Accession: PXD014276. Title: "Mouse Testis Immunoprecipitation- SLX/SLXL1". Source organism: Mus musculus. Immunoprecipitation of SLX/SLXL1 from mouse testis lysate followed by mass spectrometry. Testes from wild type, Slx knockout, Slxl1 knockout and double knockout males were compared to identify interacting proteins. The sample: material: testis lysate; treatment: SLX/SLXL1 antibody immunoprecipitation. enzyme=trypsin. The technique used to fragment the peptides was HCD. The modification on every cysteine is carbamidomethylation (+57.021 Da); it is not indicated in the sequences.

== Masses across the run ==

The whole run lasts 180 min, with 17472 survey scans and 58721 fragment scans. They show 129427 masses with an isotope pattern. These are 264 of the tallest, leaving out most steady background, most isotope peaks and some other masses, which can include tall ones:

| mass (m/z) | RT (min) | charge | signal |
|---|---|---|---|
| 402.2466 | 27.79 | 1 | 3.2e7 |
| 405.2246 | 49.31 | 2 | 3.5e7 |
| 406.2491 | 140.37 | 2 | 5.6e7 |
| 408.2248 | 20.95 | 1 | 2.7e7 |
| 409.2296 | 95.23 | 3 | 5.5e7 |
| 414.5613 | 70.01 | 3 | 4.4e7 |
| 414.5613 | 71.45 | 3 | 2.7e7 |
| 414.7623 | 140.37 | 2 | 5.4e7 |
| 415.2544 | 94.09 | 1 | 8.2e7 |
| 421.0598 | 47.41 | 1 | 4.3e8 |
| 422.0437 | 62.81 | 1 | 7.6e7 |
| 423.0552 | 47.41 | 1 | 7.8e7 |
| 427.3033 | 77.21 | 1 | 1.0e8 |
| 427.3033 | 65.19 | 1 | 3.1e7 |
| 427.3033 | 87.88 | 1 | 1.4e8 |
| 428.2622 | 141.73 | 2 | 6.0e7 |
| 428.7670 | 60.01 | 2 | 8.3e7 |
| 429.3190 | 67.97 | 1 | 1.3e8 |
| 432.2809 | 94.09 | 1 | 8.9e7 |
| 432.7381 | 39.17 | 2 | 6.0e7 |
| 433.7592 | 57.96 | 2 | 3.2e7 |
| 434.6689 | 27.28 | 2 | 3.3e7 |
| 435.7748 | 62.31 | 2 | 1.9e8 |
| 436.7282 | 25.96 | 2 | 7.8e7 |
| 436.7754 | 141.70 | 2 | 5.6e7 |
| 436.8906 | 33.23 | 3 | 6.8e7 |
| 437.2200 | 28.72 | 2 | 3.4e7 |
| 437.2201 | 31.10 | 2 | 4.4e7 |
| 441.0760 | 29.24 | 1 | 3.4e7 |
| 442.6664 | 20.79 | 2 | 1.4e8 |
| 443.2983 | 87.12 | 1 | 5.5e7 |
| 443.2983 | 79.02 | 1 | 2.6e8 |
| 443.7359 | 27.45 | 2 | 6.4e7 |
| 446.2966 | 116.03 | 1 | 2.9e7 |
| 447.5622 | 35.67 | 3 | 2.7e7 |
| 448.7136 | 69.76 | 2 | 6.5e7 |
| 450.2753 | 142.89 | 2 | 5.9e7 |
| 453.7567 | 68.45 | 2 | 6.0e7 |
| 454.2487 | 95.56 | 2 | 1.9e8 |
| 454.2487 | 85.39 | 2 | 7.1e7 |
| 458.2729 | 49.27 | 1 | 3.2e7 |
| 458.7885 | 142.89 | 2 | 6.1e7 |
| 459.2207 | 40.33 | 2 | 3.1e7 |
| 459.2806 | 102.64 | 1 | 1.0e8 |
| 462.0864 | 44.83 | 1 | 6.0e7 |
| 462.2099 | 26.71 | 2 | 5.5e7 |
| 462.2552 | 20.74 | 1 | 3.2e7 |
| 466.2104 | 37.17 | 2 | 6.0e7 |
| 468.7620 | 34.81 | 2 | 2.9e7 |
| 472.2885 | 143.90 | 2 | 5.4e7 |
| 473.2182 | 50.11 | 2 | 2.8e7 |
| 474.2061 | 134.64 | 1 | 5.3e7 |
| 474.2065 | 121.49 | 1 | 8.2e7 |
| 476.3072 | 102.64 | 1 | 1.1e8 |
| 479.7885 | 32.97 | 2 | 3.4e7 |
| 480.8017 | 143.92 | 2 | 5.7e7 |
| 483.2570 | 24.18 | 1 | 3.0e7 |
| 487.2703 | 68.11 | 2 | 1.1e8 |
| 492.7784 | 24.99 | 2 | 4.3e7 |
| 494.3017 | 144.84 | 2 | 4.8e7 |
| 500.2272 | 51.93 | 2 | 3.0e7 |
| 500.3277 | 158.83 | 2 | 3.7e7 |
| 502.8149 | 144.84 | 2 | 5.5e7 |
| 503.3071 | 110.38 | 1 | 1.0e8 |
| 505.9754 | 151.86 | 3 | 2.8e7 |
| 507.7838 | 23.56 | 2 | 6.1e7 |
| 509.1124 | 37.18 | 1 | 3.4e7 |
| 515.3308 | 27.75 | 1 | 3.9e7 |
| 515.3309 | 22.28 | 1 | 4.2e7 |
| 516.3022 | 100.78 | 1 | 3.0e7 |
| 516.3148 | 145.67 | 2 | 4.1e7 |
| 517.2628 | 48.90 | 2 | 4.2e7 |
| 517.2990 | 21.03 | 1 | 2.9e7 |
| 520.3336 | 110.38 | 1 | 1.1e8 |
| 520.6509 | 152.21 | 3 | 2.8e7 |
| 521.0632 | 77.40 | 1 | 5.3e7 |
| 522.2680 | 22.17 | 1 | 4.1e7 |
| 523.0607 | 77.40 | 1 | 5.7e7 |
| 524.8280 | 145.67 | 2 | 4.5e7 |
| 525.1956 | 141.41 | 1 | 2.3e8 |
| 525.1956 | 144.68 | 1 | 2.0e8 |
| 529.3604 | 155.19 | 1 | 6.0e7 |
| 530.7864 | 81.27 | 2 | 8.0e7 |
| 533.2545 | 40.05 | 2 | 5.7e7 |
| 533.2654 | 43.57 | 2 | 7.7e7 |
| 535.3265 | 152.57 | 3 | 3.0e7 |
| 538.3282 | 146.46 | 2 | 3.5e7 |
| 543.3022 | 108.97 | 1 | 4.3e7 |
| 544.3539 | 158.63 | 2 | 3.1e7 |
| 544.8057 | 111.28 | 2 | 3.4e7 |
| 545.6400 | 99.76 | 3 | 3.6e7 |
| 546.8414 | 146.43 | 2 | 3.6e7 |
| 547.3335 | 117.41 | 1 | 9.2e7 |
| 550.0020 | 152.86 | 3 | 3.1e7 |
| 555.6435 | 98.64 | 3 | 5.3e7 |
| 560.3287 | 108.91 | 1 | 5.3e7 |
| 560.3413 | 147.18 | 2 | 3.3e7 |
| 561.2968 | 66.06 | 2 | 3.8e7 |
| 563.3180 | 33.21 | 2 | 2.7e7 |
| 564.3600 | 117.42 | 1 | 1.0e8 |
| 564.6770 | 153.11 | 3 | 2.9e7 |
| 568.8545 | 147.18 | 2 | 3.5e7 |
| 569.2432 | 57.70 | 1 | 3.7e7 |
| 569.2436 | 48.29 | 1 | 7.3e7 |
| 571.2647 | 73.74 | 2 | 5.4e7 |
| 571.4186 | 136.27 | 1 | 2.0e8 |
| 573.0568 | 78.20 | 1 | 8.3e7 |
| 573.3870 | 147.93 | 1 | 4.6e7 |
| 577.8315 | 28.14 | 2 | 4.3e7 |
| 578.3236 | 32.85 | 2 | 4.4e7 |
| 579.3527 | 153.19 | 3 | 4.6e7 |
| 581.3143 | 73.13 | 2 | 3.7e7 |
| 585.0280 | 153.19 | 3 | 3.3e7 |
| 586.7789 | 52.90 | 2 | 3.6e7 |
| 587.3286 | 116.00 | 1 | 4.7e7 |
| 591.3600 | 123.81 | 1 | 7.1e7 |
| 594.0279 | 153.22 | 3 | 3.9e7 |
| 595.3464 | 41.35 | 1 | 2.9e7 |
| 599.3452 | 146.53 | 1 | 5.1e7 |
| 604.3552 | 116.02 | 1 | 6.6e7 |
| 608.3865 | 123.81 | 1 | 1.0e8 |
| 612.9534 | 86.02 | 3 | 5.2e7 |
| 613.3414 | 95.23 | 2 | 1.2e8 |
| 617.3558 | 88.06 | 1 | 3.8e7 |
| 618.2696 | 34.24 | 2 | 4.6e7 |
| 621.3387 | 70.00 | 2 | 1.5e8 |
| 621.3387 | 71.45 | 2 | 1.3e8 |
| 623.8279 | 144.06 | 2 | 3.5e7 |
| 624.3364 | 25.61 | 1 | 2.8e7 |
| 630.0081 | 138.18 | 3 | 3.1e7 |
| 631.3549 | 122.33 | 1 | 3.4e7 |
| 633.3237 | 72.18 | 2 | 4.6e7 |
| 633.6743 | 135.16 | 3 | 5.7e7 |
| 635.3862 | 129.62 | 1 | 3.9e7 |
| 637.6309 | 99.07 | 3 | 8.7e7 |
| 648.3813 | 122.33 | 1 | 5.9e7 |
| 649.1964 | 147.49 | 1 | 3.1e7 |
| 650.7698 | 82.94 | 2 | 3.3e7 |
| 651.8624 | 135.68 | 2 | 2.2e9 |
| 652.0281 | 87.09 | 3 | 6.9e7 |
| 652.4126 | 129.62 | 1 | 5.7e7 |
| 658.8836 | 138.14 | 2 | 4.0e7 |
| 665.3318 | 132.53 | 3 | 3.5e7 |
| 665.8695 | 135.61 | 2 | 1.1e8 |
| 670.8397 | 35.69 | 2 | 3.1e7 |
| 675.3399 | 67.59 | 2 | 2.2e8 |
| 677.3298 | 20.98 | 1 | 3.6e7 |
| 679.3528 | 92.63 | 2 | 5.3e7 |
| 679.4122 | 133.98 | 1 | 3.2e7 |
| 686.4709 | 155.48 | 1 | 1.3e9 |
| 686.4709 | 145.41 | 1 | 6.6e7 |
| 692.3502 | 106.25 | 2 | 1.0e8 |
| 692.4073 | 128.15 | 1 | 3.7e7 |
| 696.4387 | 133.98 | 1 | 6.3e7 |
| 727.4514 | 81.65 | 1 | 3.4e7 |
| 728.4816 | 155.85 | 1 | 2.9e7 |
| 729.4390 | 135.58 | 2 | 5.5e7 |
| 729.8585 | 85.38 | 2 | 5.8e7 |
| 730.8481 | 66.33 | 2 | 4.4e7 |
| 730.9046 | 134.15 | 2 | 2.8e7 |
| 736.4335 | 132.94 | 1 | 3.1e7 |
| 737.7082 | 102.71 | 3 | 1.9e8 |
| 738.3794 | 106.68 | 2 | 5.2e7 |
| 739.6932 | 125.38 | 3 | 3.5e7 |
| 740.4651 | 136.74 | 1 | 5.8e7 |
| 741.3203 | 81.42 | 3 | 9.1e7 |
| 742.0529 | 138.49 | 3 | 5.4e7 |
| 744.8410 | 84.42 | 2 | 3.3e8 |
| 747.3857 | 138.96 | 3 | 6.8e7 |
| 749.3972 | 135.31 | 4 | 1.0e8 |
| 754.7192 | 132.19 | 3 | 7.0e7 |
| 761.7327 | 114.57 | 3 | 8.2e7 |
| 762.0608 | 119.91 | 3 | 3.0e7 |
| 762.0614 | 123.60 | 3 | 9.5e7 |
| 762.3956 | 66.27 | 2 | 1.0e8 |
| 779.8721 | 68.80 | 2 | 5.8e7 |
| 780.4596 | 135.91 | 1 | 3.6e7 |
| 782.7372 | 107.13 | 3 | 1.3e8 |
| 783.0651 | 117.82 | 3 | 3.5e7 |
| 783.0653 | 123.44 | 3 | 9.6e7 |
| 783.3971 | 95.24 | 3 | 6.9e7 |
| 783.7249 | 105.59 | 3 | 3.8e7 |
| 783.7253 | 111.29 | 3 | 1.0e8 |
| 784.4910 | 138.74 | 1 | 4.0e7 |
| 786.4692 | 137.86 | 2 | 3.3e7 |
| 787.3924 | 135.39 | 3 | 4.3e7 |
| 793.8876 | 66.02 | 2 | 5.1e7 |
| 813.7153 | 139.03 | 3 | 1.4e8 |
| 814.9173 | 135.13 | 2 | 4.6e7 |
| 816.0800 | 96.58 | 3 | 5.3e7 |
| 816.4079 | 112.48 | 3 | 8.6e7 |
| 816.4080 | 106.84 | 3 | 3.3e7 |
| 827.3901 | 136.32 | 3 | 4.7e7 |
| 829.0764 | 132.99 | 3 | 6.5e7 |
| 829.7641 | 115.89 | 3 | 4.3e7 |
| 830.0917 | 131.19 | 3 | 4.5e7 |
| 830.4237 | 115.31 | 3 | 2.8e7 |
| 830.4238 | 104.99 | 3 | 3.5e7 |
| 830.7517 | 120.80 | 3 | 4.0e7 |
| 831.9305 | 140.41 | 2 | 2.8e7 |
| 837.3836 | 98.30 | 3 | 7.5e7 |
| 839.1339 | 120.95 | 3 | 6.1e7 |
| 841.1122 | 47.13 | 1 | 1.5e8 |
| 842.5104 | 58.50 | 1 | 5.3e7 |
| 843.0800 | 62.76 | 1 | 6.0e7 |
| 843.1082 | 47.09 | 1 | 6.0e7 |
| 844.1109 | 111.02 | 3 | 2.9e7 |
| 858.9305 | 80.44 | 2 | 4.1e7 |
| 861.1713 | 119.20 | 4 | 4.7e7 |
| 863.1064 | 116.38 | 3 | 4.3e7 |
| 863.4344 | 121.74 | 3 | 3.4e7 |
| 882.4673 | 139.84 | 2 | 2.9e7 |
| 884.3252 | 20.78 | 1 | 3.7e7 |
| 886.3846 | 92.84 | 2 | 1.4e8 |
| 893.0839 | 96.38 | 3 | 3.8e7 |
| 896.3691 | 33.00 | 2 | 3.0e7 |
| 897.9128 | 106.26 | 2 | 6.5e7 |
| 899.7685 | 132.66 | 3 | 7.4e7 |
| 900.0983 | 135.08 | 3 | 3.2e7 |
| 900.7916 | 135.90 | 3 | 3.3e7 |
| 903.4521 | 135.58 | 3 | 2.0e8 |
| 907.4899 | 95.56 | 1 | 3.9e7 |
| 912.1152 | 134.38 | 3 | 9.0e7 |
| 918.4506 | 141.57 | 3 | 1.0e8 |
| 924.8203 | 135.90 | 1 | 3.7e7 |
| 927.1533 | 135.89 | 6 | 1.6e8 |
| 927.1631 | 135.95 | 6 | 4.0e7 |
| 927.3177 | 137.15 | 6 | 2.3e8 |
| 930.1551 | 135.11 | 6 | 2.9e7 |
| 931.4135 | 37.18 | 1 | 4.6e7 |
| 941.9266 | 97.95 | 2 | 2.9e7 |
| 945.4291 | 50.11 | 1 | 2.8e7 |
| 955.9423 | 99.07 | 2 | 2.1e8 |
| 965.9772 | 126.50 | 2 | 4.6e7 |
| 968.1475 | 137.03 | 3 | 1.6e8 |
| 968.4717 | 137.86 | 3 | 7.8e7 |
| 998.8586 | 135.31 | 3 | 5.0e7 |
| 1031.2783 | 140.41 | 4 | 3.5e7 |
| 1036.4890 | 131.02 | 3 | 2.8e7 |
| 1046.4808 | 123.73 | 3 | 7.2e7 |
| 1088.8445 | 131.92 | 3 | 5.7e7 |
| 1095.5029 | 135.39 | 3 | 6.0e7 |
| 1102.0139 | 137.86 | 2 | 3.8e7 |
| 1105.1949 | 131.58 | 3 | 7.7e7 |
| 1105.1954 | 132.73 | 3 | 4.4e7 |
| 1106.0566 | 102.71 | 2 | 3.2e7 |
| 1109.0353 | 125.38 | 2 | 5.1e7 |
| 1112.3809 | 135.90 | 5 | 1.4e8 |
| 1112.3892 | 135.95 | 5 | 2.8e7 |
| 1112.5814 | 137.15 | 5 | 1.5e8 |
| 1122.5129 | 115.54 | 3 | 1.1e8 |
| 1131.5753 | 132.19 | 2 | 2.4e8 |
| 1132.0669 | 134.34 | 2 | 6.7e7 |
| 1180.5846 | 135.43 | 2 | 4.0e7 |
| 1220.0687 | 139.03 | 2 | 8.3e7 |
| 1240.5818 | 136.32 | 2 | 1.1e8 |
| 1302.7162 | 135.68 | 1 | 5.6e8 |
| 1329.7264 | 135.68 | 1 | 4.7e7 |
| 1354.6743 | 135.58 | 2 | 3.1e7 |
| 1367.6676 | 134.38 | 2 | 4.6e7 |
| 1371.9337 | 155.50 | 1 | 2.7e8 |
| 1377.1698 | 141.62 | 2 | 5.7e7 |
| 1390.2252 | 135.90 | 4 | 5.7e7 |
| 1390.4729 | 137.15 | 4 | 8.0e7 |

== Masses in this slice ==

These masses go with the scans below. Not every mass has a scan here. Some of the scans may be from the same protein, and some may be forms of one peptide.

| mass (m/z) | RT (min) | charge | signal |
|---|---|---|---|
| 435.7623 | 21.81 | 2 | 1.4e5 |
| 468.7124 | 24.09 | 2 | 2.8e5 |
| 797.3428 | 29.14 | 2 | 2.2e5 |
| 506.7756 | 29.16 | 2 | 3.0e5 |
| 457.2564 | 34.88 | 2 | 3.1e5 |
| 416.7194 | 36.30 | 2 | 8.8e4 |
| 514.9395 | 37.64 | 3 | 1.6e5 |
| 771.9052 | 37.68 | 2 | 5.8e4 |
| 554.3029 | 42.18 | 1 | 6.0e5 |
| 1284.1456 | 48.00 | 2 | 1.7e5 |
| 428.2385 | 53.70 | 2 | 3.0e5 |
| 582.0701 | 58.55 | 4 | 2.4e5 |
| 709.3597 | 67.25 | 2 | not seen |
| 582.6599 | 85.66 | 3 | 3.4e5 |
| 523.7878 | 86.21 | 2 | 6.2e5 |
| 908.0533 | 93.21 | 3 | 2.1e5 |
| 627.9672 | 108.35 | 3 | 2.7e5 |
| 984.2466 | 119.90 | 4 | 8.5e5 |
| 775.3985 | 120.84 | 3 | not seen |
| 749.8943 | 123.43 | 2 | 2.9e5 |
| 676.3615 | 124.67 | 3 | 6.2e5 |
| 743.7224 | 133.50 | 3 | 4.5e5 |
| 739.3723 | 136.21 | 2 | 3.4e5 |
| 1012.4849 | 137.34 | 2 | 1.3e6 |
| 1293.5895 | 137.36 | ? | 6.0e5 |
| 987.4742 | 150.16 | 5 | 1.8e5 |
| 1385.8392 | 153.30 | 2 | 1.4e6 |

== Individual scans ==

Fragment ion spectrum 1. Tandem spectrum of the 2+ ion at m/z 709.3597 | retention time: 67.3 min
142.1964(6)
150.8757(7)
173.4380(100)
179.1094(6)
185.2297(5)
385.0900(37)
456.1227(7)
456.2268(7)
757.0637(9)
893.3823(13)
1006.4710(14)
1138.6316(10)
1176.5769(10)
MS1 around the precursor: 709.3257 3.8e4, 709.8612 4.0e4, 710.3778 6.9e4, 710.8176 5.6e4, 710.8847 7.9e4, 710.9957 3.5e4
Putative IDs: {"IQAVLEDQSQMR": 0.90}
From: Telomerase-binding protein EST1A (Smg6, P61406)
Fragment assignments: 1006.4710 -> y8, 893.3823 -> y7, 1176.5769 -> y10

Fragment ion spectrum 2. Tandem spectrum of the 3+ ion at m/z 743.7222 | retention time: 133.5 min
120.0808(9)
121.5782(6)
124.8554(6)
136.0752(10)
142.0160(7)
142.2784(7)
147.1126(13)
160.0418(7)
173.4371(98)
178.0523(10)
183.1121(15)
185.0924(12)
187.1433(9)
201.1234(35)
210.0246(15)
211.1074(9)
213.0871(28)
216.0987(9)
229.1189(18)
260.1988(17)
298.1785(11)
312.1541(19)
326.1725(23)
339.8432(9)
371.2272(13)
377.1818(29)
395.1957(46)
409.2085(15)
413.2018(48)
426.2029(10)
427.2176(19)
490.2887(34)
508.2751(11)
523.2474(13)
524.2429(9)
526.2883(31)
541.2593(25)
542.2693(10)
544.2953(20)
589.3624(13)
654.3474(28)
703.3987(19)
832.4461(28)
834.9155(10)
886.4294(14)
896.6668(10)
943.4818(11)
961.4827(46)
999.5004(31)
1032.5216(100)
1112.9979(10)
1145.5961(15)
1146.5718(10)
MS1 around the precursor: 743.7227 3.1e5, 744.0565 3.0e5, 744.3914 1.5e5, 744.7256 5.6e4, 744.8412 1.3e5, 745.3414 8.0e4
Putative IDs: {"EVTTIPDITNIAEENVTEIK": 0.99}
From: Calcium-binding and spermatid-specific protein 1 (Cabs1, Q8C633)
Fragment assignments: 1032.5216 -> y9, 413.2018 -> b4-H2O, 961.4827 -> y8, 201.1234 -> a2, 490.2887 -> y4, 526.2883 -> b5-H2O, 832.4461 -> y7, 213.0871 -> internal PD, 654.3474 -> internal PDITNI, 541.2593 -> internal PDITN, 326.1725 -> internal IPD, 544.2953 -> b5, 427.2176 -> internal TIPD, 703.3987 -> y6, 312.1541 -> b3-H2O, 229.1189 -> b2, 260.1988 -> y2, 1145.5961 -> y10, 589.3624 -> y5, 371.2272 -> y3-H2O, 147.1126 -> y1, 185.0924 -> internal PD-CO, 943.4818 -> y8-H2O, 834.9155 -> y15-NH3++, 216.0987 -> internal TN, 211.1074 -> b2-H2O

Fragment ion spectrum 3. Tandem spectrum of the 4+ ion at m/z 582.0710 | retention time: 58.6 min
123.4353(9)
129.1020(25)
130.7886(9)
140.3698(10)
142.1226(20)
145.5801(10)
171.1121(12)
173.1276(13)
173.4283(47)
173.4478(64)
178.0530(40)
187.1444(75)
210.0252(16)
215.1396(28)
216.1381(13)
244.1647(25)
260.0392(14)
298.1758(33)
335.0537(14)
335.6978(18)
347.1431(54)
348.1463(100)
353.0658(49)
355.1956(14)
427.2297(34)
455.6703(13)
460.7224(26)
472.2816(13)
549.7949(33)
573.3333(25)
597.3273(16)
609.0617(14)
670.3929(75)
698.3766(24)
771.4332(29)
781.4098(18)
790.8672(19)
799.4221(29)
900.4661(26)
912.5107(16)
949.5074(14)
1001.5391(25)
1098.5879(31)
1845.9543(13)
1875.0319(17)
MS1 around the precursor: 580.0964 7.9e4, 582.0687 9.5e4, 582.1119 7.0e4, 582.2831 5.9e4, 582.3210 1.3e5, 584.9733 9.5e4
Putative IDs: {"LTTLPEKEITTPTETPNSKPK": 0.90}
From: Calcium-binding and spermatid-specific protein 1 (Cabs1, Q8C633)
Fragment assignments: 670.3929 -> y6, 187.1444 -> a2, 427.2297 -> internal PNSK, 298.1758 -> b3-H2O, 549.7949 -> y10++, 1098.5879 -> y10, 771.4332 -> y7, 215.1396 -> b2, 900.4661 -> y8, 244.1647 -> y2, 1001.5391 -> y9, 129.1020 -> y1-H2O, 573.3333 -> y5, 698.3766 -> y13-H2O++, 335.6978 -> y6++, 597.3273 -> internal PEKEI, 912.5107 -> b8, 355.1956 -> internal PEK, 472.2816 -> internal KEIT

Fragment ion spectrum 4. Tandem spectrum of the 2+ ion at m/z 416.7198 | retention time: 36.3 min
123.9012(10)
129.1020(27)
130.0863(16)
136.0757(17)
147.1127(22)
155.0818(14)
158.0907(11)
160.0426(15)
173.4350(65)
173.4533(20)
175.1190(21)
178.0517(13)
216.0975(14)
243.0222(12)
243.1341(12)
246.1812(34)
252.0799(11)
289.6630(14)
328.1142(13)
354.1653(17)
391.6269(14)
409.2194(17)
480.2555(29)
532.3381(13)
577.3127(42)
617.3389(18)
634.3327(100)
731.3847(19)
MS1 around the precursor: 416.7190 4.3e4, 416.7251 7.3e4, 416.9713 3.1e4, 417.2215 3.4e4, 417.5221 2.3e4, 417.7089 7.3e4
Putative IDs: {"TPGPAAYR": 0.99}
From: Ciliary microtubule associated protein 1A (Cimap1a, Q920N1)
Fragment assignments: 634.3327 -> y6, 577.3127 -> y5, 480.2555 -> y4, 175.1190 -> y1, 731.3847 -> y7, 136.0757 -> imm Y, 409.2194 -> y3, 155.0818 -> internal PG, 158.0907 -> y1-NH3

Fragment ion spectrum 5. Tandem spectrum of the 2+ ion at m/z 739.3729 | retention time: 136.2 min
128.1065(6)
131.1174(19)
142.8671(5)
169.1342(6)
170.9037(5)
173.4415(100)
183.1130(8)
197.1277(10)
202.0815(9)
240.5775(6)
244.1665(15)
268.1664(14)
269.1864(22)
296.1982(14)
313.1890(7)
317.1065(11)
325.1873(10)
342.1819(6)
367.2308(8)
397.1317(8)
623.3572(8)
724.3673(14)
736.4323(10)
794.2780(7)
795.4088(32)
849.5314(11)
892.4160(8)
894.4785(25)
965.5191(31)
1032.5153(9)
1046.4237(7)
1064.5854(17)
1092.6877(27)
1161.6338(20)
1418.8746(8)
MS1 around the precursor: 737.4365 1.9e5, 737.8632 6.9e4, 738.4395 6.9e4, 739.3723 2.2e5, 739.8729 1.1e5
Putative IDs: {"SNDPVAVAFADMLK": 0.99}
From: Tropomodulin-3 (Tmod3, Q9JHJ0)
Fragment assignments: 795.4088 -> y7, 965.5191 -> y9, 894.4785 -> y8, 1161.6338 -> y11, 1064.5854 -> y10, 724.3673 -> y6, 268.1664 -> internal PVA, 317.1065 -> b3, 202.0815 -> b2, 397.1317 -> b4-NH3

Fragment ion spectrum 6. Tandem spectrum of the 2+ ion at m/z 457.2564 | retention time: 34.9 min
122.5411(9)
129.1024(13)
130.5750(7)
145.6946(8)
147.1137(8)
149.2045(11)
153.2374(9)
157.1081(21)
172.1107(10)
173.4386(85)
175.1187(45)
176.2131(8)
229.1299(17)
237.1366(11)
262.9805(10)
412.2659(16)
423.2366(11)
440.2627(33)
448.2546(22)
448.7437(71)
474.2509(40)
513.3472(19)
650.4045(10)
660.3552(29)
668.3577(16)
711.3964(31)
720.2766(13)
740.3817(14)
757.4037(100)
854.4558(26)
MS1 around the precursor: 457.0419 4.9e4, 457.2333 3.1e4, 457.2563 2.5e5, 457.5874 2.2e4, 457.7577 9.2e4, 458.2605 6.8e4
Putative IDs: {"RPSVPMAR": 0.99}
From: Tubulin polyglutamylase complex subunit 1 (Tpgs1, Q99MS8)
Fragment assignments: 757.4037 -> y7, 448.7437 -> p-NH3++, 175.1187 -> y1, 474.2509 -> y4, 440.2627 -> b4, 660.3552 -> y6, 448.2546 -> p-H2O++, 157.1081 -> y1-H2O, 229.1299 -> y2-NH3, 412.2659 -> a4, 668.3577 -> b6, 740.3817 -> y7-NH3, 237.1366 -> b2-NH3, 423.2366 -> b4-NH3

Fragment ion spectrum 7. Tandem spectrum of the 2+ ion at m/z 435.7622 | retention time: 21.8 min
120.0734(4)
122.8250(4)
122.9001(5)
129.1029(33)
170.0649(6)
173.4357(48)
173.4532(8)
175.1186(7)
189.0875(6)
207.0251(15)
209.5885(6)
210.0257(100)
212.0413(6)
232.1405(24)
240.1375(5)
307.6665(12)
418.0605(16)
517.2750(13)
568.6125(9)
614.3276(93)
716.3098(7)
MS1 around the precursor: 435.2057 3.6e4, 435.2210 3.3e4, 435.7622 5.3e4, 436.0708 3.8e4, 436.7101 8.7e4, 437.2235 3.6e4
Putative IDs: {"KKPGLDGR": 0.99}
From: Tubulin polyglutamylase complex subunit 1 (Tpgs1, Q99MS8)
Fragment assignments: 614.3276 -> y6, 232.1405 -> y2, 517.2750 -> y5, 307.6665 -> y6++, 175.1186 -> y1

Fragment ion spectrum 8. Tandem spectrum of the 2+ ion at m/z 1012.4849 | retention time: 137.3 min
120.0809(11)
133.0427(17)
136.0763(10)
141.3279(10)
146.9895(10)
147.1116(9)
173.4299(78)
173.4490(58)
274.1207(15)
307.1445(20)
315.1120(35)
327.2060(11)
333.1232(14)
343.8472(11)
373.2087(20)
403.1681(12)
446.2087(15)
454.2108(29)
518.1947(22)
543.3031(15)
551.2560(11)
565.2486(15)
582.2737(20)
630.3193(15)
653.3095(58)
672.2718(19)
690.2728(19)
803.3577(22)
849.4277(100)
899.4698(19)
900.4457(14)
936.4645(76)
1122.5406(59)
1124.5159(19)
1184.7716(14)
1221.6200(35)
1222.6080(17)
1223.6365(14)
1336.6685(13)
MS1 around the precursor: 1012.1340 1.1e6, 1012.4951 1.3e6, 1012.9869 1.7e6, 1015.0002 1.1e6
Putative IDs: {"ATCLEDLVWSPVAQFCK": 0.99}
From: Complement decay-accelerating factor, GPI-anchored (Cd55, Q61475)
Fragment assignments: 849.4277 -> y7, 936.4645 -> y8, 1122.5406 -> y9, 653.3095 -> y5, 1221.6200 -> y10, 315.1120 -> b3-H2O, 454.2108 -> y3, 518.1947 -> internal CLED, 803.3577 -> b7, 307.1445 -> y2, 582.2737 -> y4, 690.2728 -> b6, 672.2718 -> b6-H2O, 133.0427 -> imm C(cam), 565.2486 -> y4-NH3, 274.1207 -> internal CL, 446.2087 -> b4, 333.1232 -> b3, 403.1681 -> internal CLE, 120.0809 -> imm F, 147.1116 -> y1

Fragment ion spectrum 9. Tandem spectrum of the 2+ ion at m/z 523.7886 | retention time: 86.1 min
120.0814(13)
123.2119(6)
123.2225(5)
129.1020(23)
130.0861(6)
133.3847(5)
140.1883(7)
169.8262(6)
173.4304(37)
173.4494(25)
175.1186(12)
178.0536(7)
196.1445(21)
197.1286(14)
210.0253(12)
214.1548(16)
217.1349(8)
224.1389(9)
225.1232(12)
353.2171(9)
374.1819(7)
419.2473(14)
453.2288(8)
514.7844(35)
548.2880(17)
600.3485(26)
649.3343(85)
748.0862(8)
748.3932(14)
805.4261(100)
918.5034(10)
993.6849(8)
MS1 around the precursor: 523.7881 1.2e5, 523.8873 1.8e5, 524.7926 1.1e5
Putative IDs: {"QLGVTEMLR": 0.99}
From: Tubulin polyglutamylase complex subunit 1 (Tpgs1, Q99MS8)
Fragment assignments: 805.4261 -> y7, 649.3343 -> y5, 514.7844 -> p-H2O++, 548.2880 -> y4, 214.1548 -> a2, 748.3932 -> y6, 419.2473 -> y3, 225.1232 -> b2-NH3, 175.1186 -> y1, 918.5034 -> y8, 224.1389 -> b2-H2O

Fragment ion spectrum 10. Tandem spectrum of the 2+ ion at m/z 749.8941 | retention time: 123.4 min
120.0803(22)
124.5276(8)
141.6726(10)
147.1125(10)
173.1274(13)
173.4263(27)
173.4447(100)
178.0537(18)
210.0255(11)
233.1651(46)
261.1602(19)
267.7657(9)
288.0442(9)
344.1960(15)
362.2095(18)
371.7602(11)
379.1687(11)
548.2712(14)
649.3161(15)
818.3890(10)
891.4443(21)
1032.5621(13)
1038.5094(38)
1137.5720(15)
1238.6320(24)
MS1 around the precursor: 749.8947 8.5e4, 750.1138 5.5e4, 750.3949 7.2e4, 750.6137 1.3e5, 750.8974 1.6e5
Putative IDs: {"FITVFELTNSAEK": 0.99}
From: Calcium-binding and spermatid-specific protein 1 (Cabs1, Q8C633)
Fragment assignments: 233.1651 -> a2, 1038.5094 -> y9, 1238.6320 -> y11, 120.0803 -> imm F, 891.4443 -> y8, 261.1602 -> b2, 362.2095 -> b3, 1137.5720 -> y10, 344.1960 -> b3-H2O, 649.3161 -> y6, 548.2712 -> y5, 147.1125 -> y1

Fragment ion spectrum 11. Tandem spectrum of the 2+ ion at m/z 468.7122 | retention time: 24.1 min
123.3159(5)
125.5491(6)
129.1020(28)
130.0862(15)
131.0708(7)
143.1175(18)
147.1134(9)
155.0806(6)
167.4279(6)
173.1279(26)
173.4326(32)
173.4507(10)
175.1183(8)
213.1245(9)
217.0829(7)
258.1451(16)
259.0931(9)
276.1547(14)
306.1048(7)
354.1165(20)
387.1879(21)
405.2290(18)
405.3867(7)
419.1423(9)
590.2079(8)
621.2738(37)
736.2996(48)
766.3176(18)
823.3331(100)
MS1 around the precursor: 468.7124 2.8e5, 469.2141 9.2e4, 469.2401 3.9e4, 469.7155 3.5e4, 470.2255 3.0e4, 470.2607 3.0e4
Putative IDs: {"LSDSEEEK": 0.99}
From: Calcium-binding and spermatid-specific protein 1 (Cabs1, Q8C633)
Fragment assignments: 823.3331 -> y7, 736.2996 -> y6, 621.2738 -> y5, 129.1020 -> y1-H2O, 173.1279 -> a2, 387.1879 -> y3-H2O, 258.1451 -> y2-H2O, 130.0862 -> y1-NH3, 276.1547 -> y2, 147.1134 -> y1, 259.0931 -> internal EE, 419.1423 -> internal SDSE, 217.0829 -> internal SE

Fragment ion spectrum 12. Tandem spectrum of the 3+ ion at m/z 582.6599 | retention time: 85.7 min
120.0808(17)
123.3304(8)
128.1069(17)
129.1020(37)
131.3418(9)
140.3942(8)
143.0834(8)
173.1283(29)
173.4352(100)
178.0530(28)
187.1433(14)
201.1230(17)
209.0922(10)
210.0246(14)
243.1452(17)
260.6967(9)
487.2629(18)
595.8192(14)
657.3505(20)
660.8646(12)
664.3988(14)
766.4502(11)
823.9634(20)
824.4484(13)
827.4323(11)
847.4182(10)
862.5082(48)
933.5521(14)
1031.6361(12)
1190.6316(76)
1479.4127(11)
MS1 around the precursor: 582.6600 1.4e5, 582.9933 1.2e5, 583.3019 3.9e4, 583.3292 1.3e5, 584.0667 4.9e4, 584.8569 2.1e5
Putative IDs: {"VTLNKPCAPTVTFGIK": 0.90}
From: Ciliary microtubule associated protein 1A (Cimap1a, Q920N1)
Fragment assignments: 1190.6316 -> y11, 862.5082 -> y8, 129.1020 -> y1-H2O, 173.1283 -> a2, 823.9634 -> y15++, 120.0808 -> imm F, 201.1230 -> b2, 595.8192 -> y11++, 933.5521 -> y9, 664.3988 -> y6

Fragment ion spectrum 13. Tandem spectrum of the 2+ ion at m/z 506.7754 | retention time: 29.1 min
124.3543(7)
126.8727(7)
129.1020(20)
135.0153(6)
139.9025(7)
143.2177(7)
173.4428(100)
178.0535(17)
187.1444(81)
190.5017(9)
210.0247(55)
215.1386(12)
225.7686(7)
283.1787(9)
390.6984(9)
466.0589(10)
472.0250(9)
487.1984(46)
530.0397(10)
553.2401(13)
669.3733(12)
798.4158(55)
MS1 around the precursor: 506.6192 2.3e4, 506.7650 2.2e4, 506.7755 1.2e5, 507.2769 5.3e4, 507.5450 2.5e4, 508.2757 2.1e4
Putative IDs: {"TLEANTHVK": 0.55}
From: Tropomodulin-3 (Tmod3, Q9JHJ0), if the peptide is right
Fragment assignments: 187.1444 -> a2, 798.4158 -> y7, 129.1020 -> y1-H2O, 669.3733 -> y6, 215.1386 -> b2, 390.6984 -> y7-H2O++

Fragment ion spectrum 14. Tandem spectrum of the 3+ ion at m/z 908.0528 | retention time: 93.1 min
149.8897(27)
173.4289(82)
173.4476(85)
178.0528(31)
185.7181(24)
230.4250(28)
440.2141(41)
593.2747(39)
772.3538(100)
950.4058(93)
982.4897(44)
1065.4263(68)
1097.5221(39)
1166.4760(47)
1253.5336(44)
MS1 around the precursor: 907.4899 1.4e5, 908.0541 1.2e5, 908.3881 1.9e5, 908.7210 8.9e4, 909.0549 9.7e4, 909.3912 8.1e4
Putative IDs: {"AKDNVEDPLNDEESTDGANDWMEK": 0.90}
From: Calcium-binding and spermatid-specific protein 1 (Cabs1, Q8C633)
Fragment assignments: 772.3538 -> b7, 950.4058 -> y8, 1065.4263 -> y9, 1166.4760 -> y10, 982.4897 -> b9, 1253.5336 -> y11, 440.2141 -> internal DPLN, 593.2747 -> y4

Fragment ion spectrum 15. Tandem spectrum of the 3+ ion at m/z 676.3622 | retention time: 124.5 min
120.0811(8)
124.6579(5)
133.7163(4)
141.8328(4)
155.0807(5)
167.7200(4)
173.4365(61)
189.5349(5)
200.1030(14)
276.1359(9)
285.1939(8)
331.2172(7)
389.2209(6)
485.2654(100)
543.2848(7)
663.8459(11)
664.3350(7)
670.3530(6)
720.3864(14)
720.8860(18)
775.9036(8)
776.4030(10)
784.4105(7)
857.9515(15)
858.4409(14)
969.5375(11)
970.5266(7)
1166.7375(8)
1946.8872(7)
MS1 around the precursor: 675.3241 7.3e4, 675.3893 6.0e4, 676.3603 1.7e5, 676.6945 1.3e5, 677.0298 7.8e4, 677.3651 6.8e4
Putative IDs: {"AGALFQLLEDPGQAVADRR": 0.90}
From: Tubulin polyglutamylase complex subunit 1 (Tpgs1, Q99MS8)
Fragment assignments: 485.2654 -> y9++, 720.8860 -> y13++ M+1, 857.9515 -> y15++, 200.1030 -> b3, 720.3864 -> y13++, 663.8459 -> y12++, 969.5375 -> y9, 776.4030 -> y14-NH3++ M+1, 276.1359 -> internal FQ, 775.9036 -> y14-NH3++, 120.0811 -> imm F, 784.4105 -> y14++, 331.2172 -> y2, 389.2209 -> internal LFQ, 670.3530 -> p-H2O+++, 155.0807 -> internal PG

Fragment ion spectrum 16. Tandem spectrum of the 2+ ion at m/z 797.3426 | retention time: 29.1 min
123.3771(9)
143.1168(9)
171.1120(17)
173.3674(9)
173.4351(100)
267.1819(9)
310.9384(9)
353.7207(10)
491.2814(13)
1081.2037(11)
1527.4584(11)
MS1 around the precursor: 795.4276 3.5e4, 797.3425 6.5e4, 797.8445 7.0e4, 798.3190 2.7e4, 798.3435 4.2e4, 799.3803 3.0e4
Putative IDs: {"VAEDDEDDDVDTKK": 0.60}
From: Prothymosin alpha (Ptma, P26350), if the peptide is right
Fragment assignments: 171.1120 -> b2, 491.2814 -> y4, 143.1168 -> a2

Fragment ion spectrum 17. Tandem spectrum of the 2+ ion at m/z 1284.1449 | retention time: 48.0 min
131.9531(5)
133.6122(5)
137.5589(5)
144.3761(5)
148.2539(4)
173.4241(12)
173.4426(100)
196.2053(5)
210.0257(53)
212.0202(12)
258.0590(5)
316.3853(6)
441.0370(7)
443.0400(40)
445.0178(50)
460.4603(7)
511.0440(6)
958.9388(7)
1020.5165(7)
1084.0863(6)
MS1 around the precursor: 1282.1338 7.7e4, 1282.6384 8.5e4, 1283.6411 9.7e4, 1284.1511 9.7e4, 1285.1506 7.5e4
Putative IDs: no confident match

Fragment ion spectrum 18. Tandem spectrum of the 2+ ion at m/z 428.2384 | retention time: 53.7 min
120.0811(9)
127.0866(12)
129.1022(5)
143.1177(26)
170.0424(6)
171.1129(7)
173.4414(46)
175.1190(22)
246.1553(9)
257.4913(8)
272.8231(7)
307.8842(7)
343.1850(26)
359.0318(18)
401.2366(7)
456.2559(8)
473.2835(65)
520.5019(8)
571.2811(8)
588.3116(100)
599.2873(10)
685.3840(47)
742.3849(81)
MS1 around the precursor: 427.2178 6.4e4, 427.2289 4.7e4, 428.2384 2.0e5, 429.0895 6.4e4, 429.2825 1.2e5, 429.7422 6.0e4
Putative IDs: {"LGPDNLAR": 0.99}
From: Tubulin polyglutamylase complex subunit 1 (Tpgs1, Q99MS8)
Fragment assignments: 588.3116 -> y5, 742.3849 -> y7, 473.2835 -> y4, 343.1850 -> y6++, 143.1177 -> a2, 175.1190 -> y1, 246.1553 -> y2, 571.2811 -> y5-NH3, 456.2559 -> y4-NH3, 171.1129 -> b2

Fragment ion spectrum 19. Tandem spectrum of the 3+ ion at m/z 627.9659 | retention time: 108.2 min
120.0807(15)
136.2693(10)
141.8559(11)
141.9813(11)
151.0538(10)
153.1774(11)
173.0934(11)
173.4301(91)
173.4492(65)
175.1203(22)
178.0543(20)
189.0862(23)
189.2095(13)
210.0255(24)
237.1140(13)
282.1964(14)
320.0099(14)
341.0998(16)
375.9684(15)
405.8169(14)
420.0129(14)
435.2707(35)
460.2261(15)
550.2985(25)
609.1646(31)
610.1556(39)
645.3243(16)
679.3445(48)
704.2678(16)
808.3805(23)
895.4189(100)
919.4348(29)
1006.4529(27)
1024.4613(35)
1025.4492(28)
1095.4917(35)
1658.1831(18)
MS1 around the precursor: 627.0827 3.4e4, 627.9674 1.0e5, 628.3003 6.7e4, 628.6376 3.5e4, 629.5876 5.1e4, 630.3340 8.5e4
Putative IDs: {"TSVSQAAAAAESEEDFLR": 0.99}
From: Tubulin polyglutamylase complex subunit 1 (Tpgs1, Q99MS8)
Fragment assignments: 895.4189 -> y7, 679.3445 -> y5, 435.2707 -> y3, 1024.4613 -> y8, 1095.4917 -> y9, 1006.4529 -> y8-H2O, 550.2985 -> y4, 189.0862 -> b2, 808.3805 -> y6, 175.1203 -> y1, 645.3243 -> b7, 120.0807 -> imm F

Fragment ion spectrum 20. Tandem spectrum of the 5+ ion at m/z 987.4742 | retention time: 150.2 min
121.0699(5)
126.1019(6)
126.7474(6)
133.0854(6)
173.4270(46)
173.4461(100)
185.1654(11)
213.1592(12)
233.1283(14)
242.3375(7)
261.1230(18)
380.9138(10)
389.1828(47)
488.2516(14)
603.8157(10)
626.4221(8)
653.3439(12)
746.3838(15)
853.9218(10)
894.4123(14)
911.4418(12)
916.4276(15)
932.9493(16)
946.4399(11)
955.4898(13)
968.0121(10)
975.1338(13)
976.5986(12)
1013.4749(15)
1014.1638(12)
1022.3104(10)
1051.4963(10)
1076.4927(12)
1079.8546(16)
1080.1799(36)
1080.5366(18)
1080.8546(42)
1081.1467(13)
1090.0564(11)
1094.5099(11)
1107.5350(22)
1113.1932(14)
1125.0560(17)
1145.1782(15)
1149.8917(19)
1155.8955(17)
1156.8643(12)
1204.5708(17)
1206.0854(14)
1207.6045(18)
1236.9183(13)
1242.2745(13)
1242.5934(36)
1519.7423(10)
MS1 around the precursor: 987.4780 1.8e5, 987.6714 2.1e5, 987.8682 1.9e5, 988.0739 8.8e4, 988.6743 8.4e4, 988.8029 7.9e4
Putative IDs: unknown

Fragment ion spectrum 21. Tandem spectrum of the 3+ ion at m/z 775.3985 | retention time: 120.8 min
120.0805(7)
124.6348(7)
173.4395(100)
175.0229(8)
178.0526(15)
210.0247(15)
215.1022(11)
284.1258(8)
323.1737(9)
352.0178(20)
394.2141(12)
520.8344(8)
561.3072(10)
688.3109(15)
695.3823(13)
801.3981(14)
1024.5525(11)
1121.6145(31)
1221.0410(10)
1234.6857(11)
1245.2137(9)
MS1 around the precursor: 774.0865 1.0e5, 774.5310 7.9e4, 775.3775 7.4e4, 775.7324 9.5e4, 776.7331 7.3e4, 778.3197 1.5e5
Putative IDs: {"VDSTPGPAAYMLPVVMGPHTVGK": 0.60}
From: Ciliary microtubule associated protein 1A (Cimap1a, Q920N1), if the peptide is right
Fragment assignments: 1121.6145 -> y11, 695.3823 -> y7, 1234.6857 -> y12, 1024.5525 -> y10, 215.1022 -> b2, 561.3072 -> y11++, 284.1258 -> b3-H2O

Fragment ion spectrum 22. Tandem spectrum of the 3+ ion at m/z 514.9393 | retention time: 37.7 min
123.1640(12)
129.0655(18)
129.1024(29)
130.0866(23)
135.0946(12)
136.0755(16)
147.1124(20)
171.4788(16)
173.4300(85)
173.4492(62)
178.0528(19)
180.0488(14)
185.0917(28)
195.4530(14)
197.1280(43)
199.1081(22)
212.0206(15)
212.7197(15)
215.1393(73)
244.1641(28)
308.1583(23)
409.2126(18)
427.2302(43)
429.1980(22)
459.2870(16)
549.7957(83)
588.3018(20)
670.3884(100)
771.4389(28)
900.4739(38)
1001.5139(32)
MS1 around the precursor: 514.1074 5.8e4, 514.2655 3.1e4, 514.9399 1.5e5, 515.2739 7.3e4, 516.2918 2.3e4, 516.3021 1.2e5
Against scan 3, this peptide measures about 782.46 Da lighter. The peaks in common include scan 3's y2, y6, y7, y8 and y10++.
Putative IDs: {"EITTPTETPNSKPK": 0.99}
From: Calcium-binding and spermatid-specific protein 1 (Cabs1, Q8C633)
Fragment assignments: 670.3884 -> y6, 549.7957 -> y10++, 215.1393 -> a2, 427.2302 -> internal PNSK, 900.4739 -> y8, 1001.5139 -> y9, 129.1024 -> y1-H2O, 244.1641 -> y2, 771.4389 -> y7, 130.0866 -> y1-NH3, 199.1081 -> internal TP, 429.1980 -> internal TPTE, 147.1124 -> y1, 459.2870 -> y4

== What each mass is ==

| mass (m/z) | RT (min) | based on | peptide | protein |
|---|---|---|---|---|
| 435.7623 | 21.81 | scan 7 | KKPGLDGR | Tpgs1 |
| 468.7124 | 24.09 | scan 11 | LSDSEEEK | Cabs1 |
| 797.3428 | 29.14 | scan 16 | VAEDDEDDDVDTKK (uncertain) | Ptma, if the peptide is right |
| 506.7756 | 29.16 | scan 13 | TLEANTHVK (uncertain) | Tmod3, if the peptide is right |
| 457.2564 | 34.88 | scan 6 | RPSVPMAR | Tpgs1 |
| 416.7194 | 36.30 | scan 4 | TPGPAAYR | Cimap1a |
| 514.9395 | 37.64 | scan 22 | EITTPTETPNSKPK | Cabs1 |
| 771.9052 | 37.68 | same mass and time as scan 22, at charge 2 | EITTPTETPNSKPK | Cabs1 |
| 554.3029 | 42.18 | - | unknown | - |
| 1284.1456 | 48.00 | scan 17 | unknown | - |
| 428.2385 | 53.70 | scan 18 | LGPDNLAR | Tpgs1 |
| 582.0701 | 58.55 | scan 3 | LTTLPEKEITTPTETPNSKPK | Cabs1 |
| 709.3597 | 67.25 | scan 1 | IQAVLEDQSQMR | Smg6 |
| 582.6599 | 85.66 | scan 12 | VTLNKPCAPTVTFGIK | Cimap1a |
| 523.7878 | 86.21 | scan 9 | QLGVTEMLR | Tpgs1 |
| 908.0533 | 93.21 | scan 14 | AKDNVEDPLNDEESTDGANDWMEK | Cabs1 |
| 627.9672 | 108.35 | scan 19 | TSVSQAAAAAESEEDFLR | Tpgs1 |
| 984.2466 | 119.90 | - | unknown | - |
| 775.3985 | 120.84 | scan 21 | VDSTPGPAAYMLPVVMGPHTVGK (uncertain) | Cimap1a, if the peptide is right |
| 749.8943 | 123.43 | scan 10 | FITVFELTNSAEK | Cabs1 |
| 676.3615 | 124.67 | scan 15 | AGALFQLLEDPGQAVADRR | Tpgs1 |
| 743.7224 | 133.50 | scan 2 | EVTTIPDITNIAEENVTEIK | Cabs1 |
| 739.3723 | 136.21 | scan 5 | SNDPVAVAFADMLK | Tmod3 |
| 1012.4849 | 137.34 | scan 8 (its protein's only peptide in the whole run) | ATCLEDLVWSPVAQFCK | Cd55 (rests on one peptide) |
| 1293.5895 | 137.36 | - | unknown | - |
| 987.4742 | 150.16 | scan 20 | unknown | - |
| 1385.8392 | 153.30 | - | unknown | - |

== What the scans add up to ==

- Scans 2, 3, 10, 11, 14 and 22: 6 peptides of Calcium-binding and spermatid-specific protein 1 (Cabs1, Q8C633). These scans cover residues 86-106, 219-238 and 252-296 of its 391 residues.
- Scans 4 and 12: 2 peptides of Ciliary microtubule associated protein 1A (Cimap1a, Q920N1). These scans cover residues 179-186 and 226-241 of its 254 residues. Scan 21 may belong here too.
- Scans 6, 7, 9, 15, 18 and 19: 6 peptides of Tubulin polyglutamylase complex subunit 1 (Tpgs1, Q99MS8). These scans cover residues 35-61, 146-153, 210-228, 260-267 and 277-284 of its 303 residues.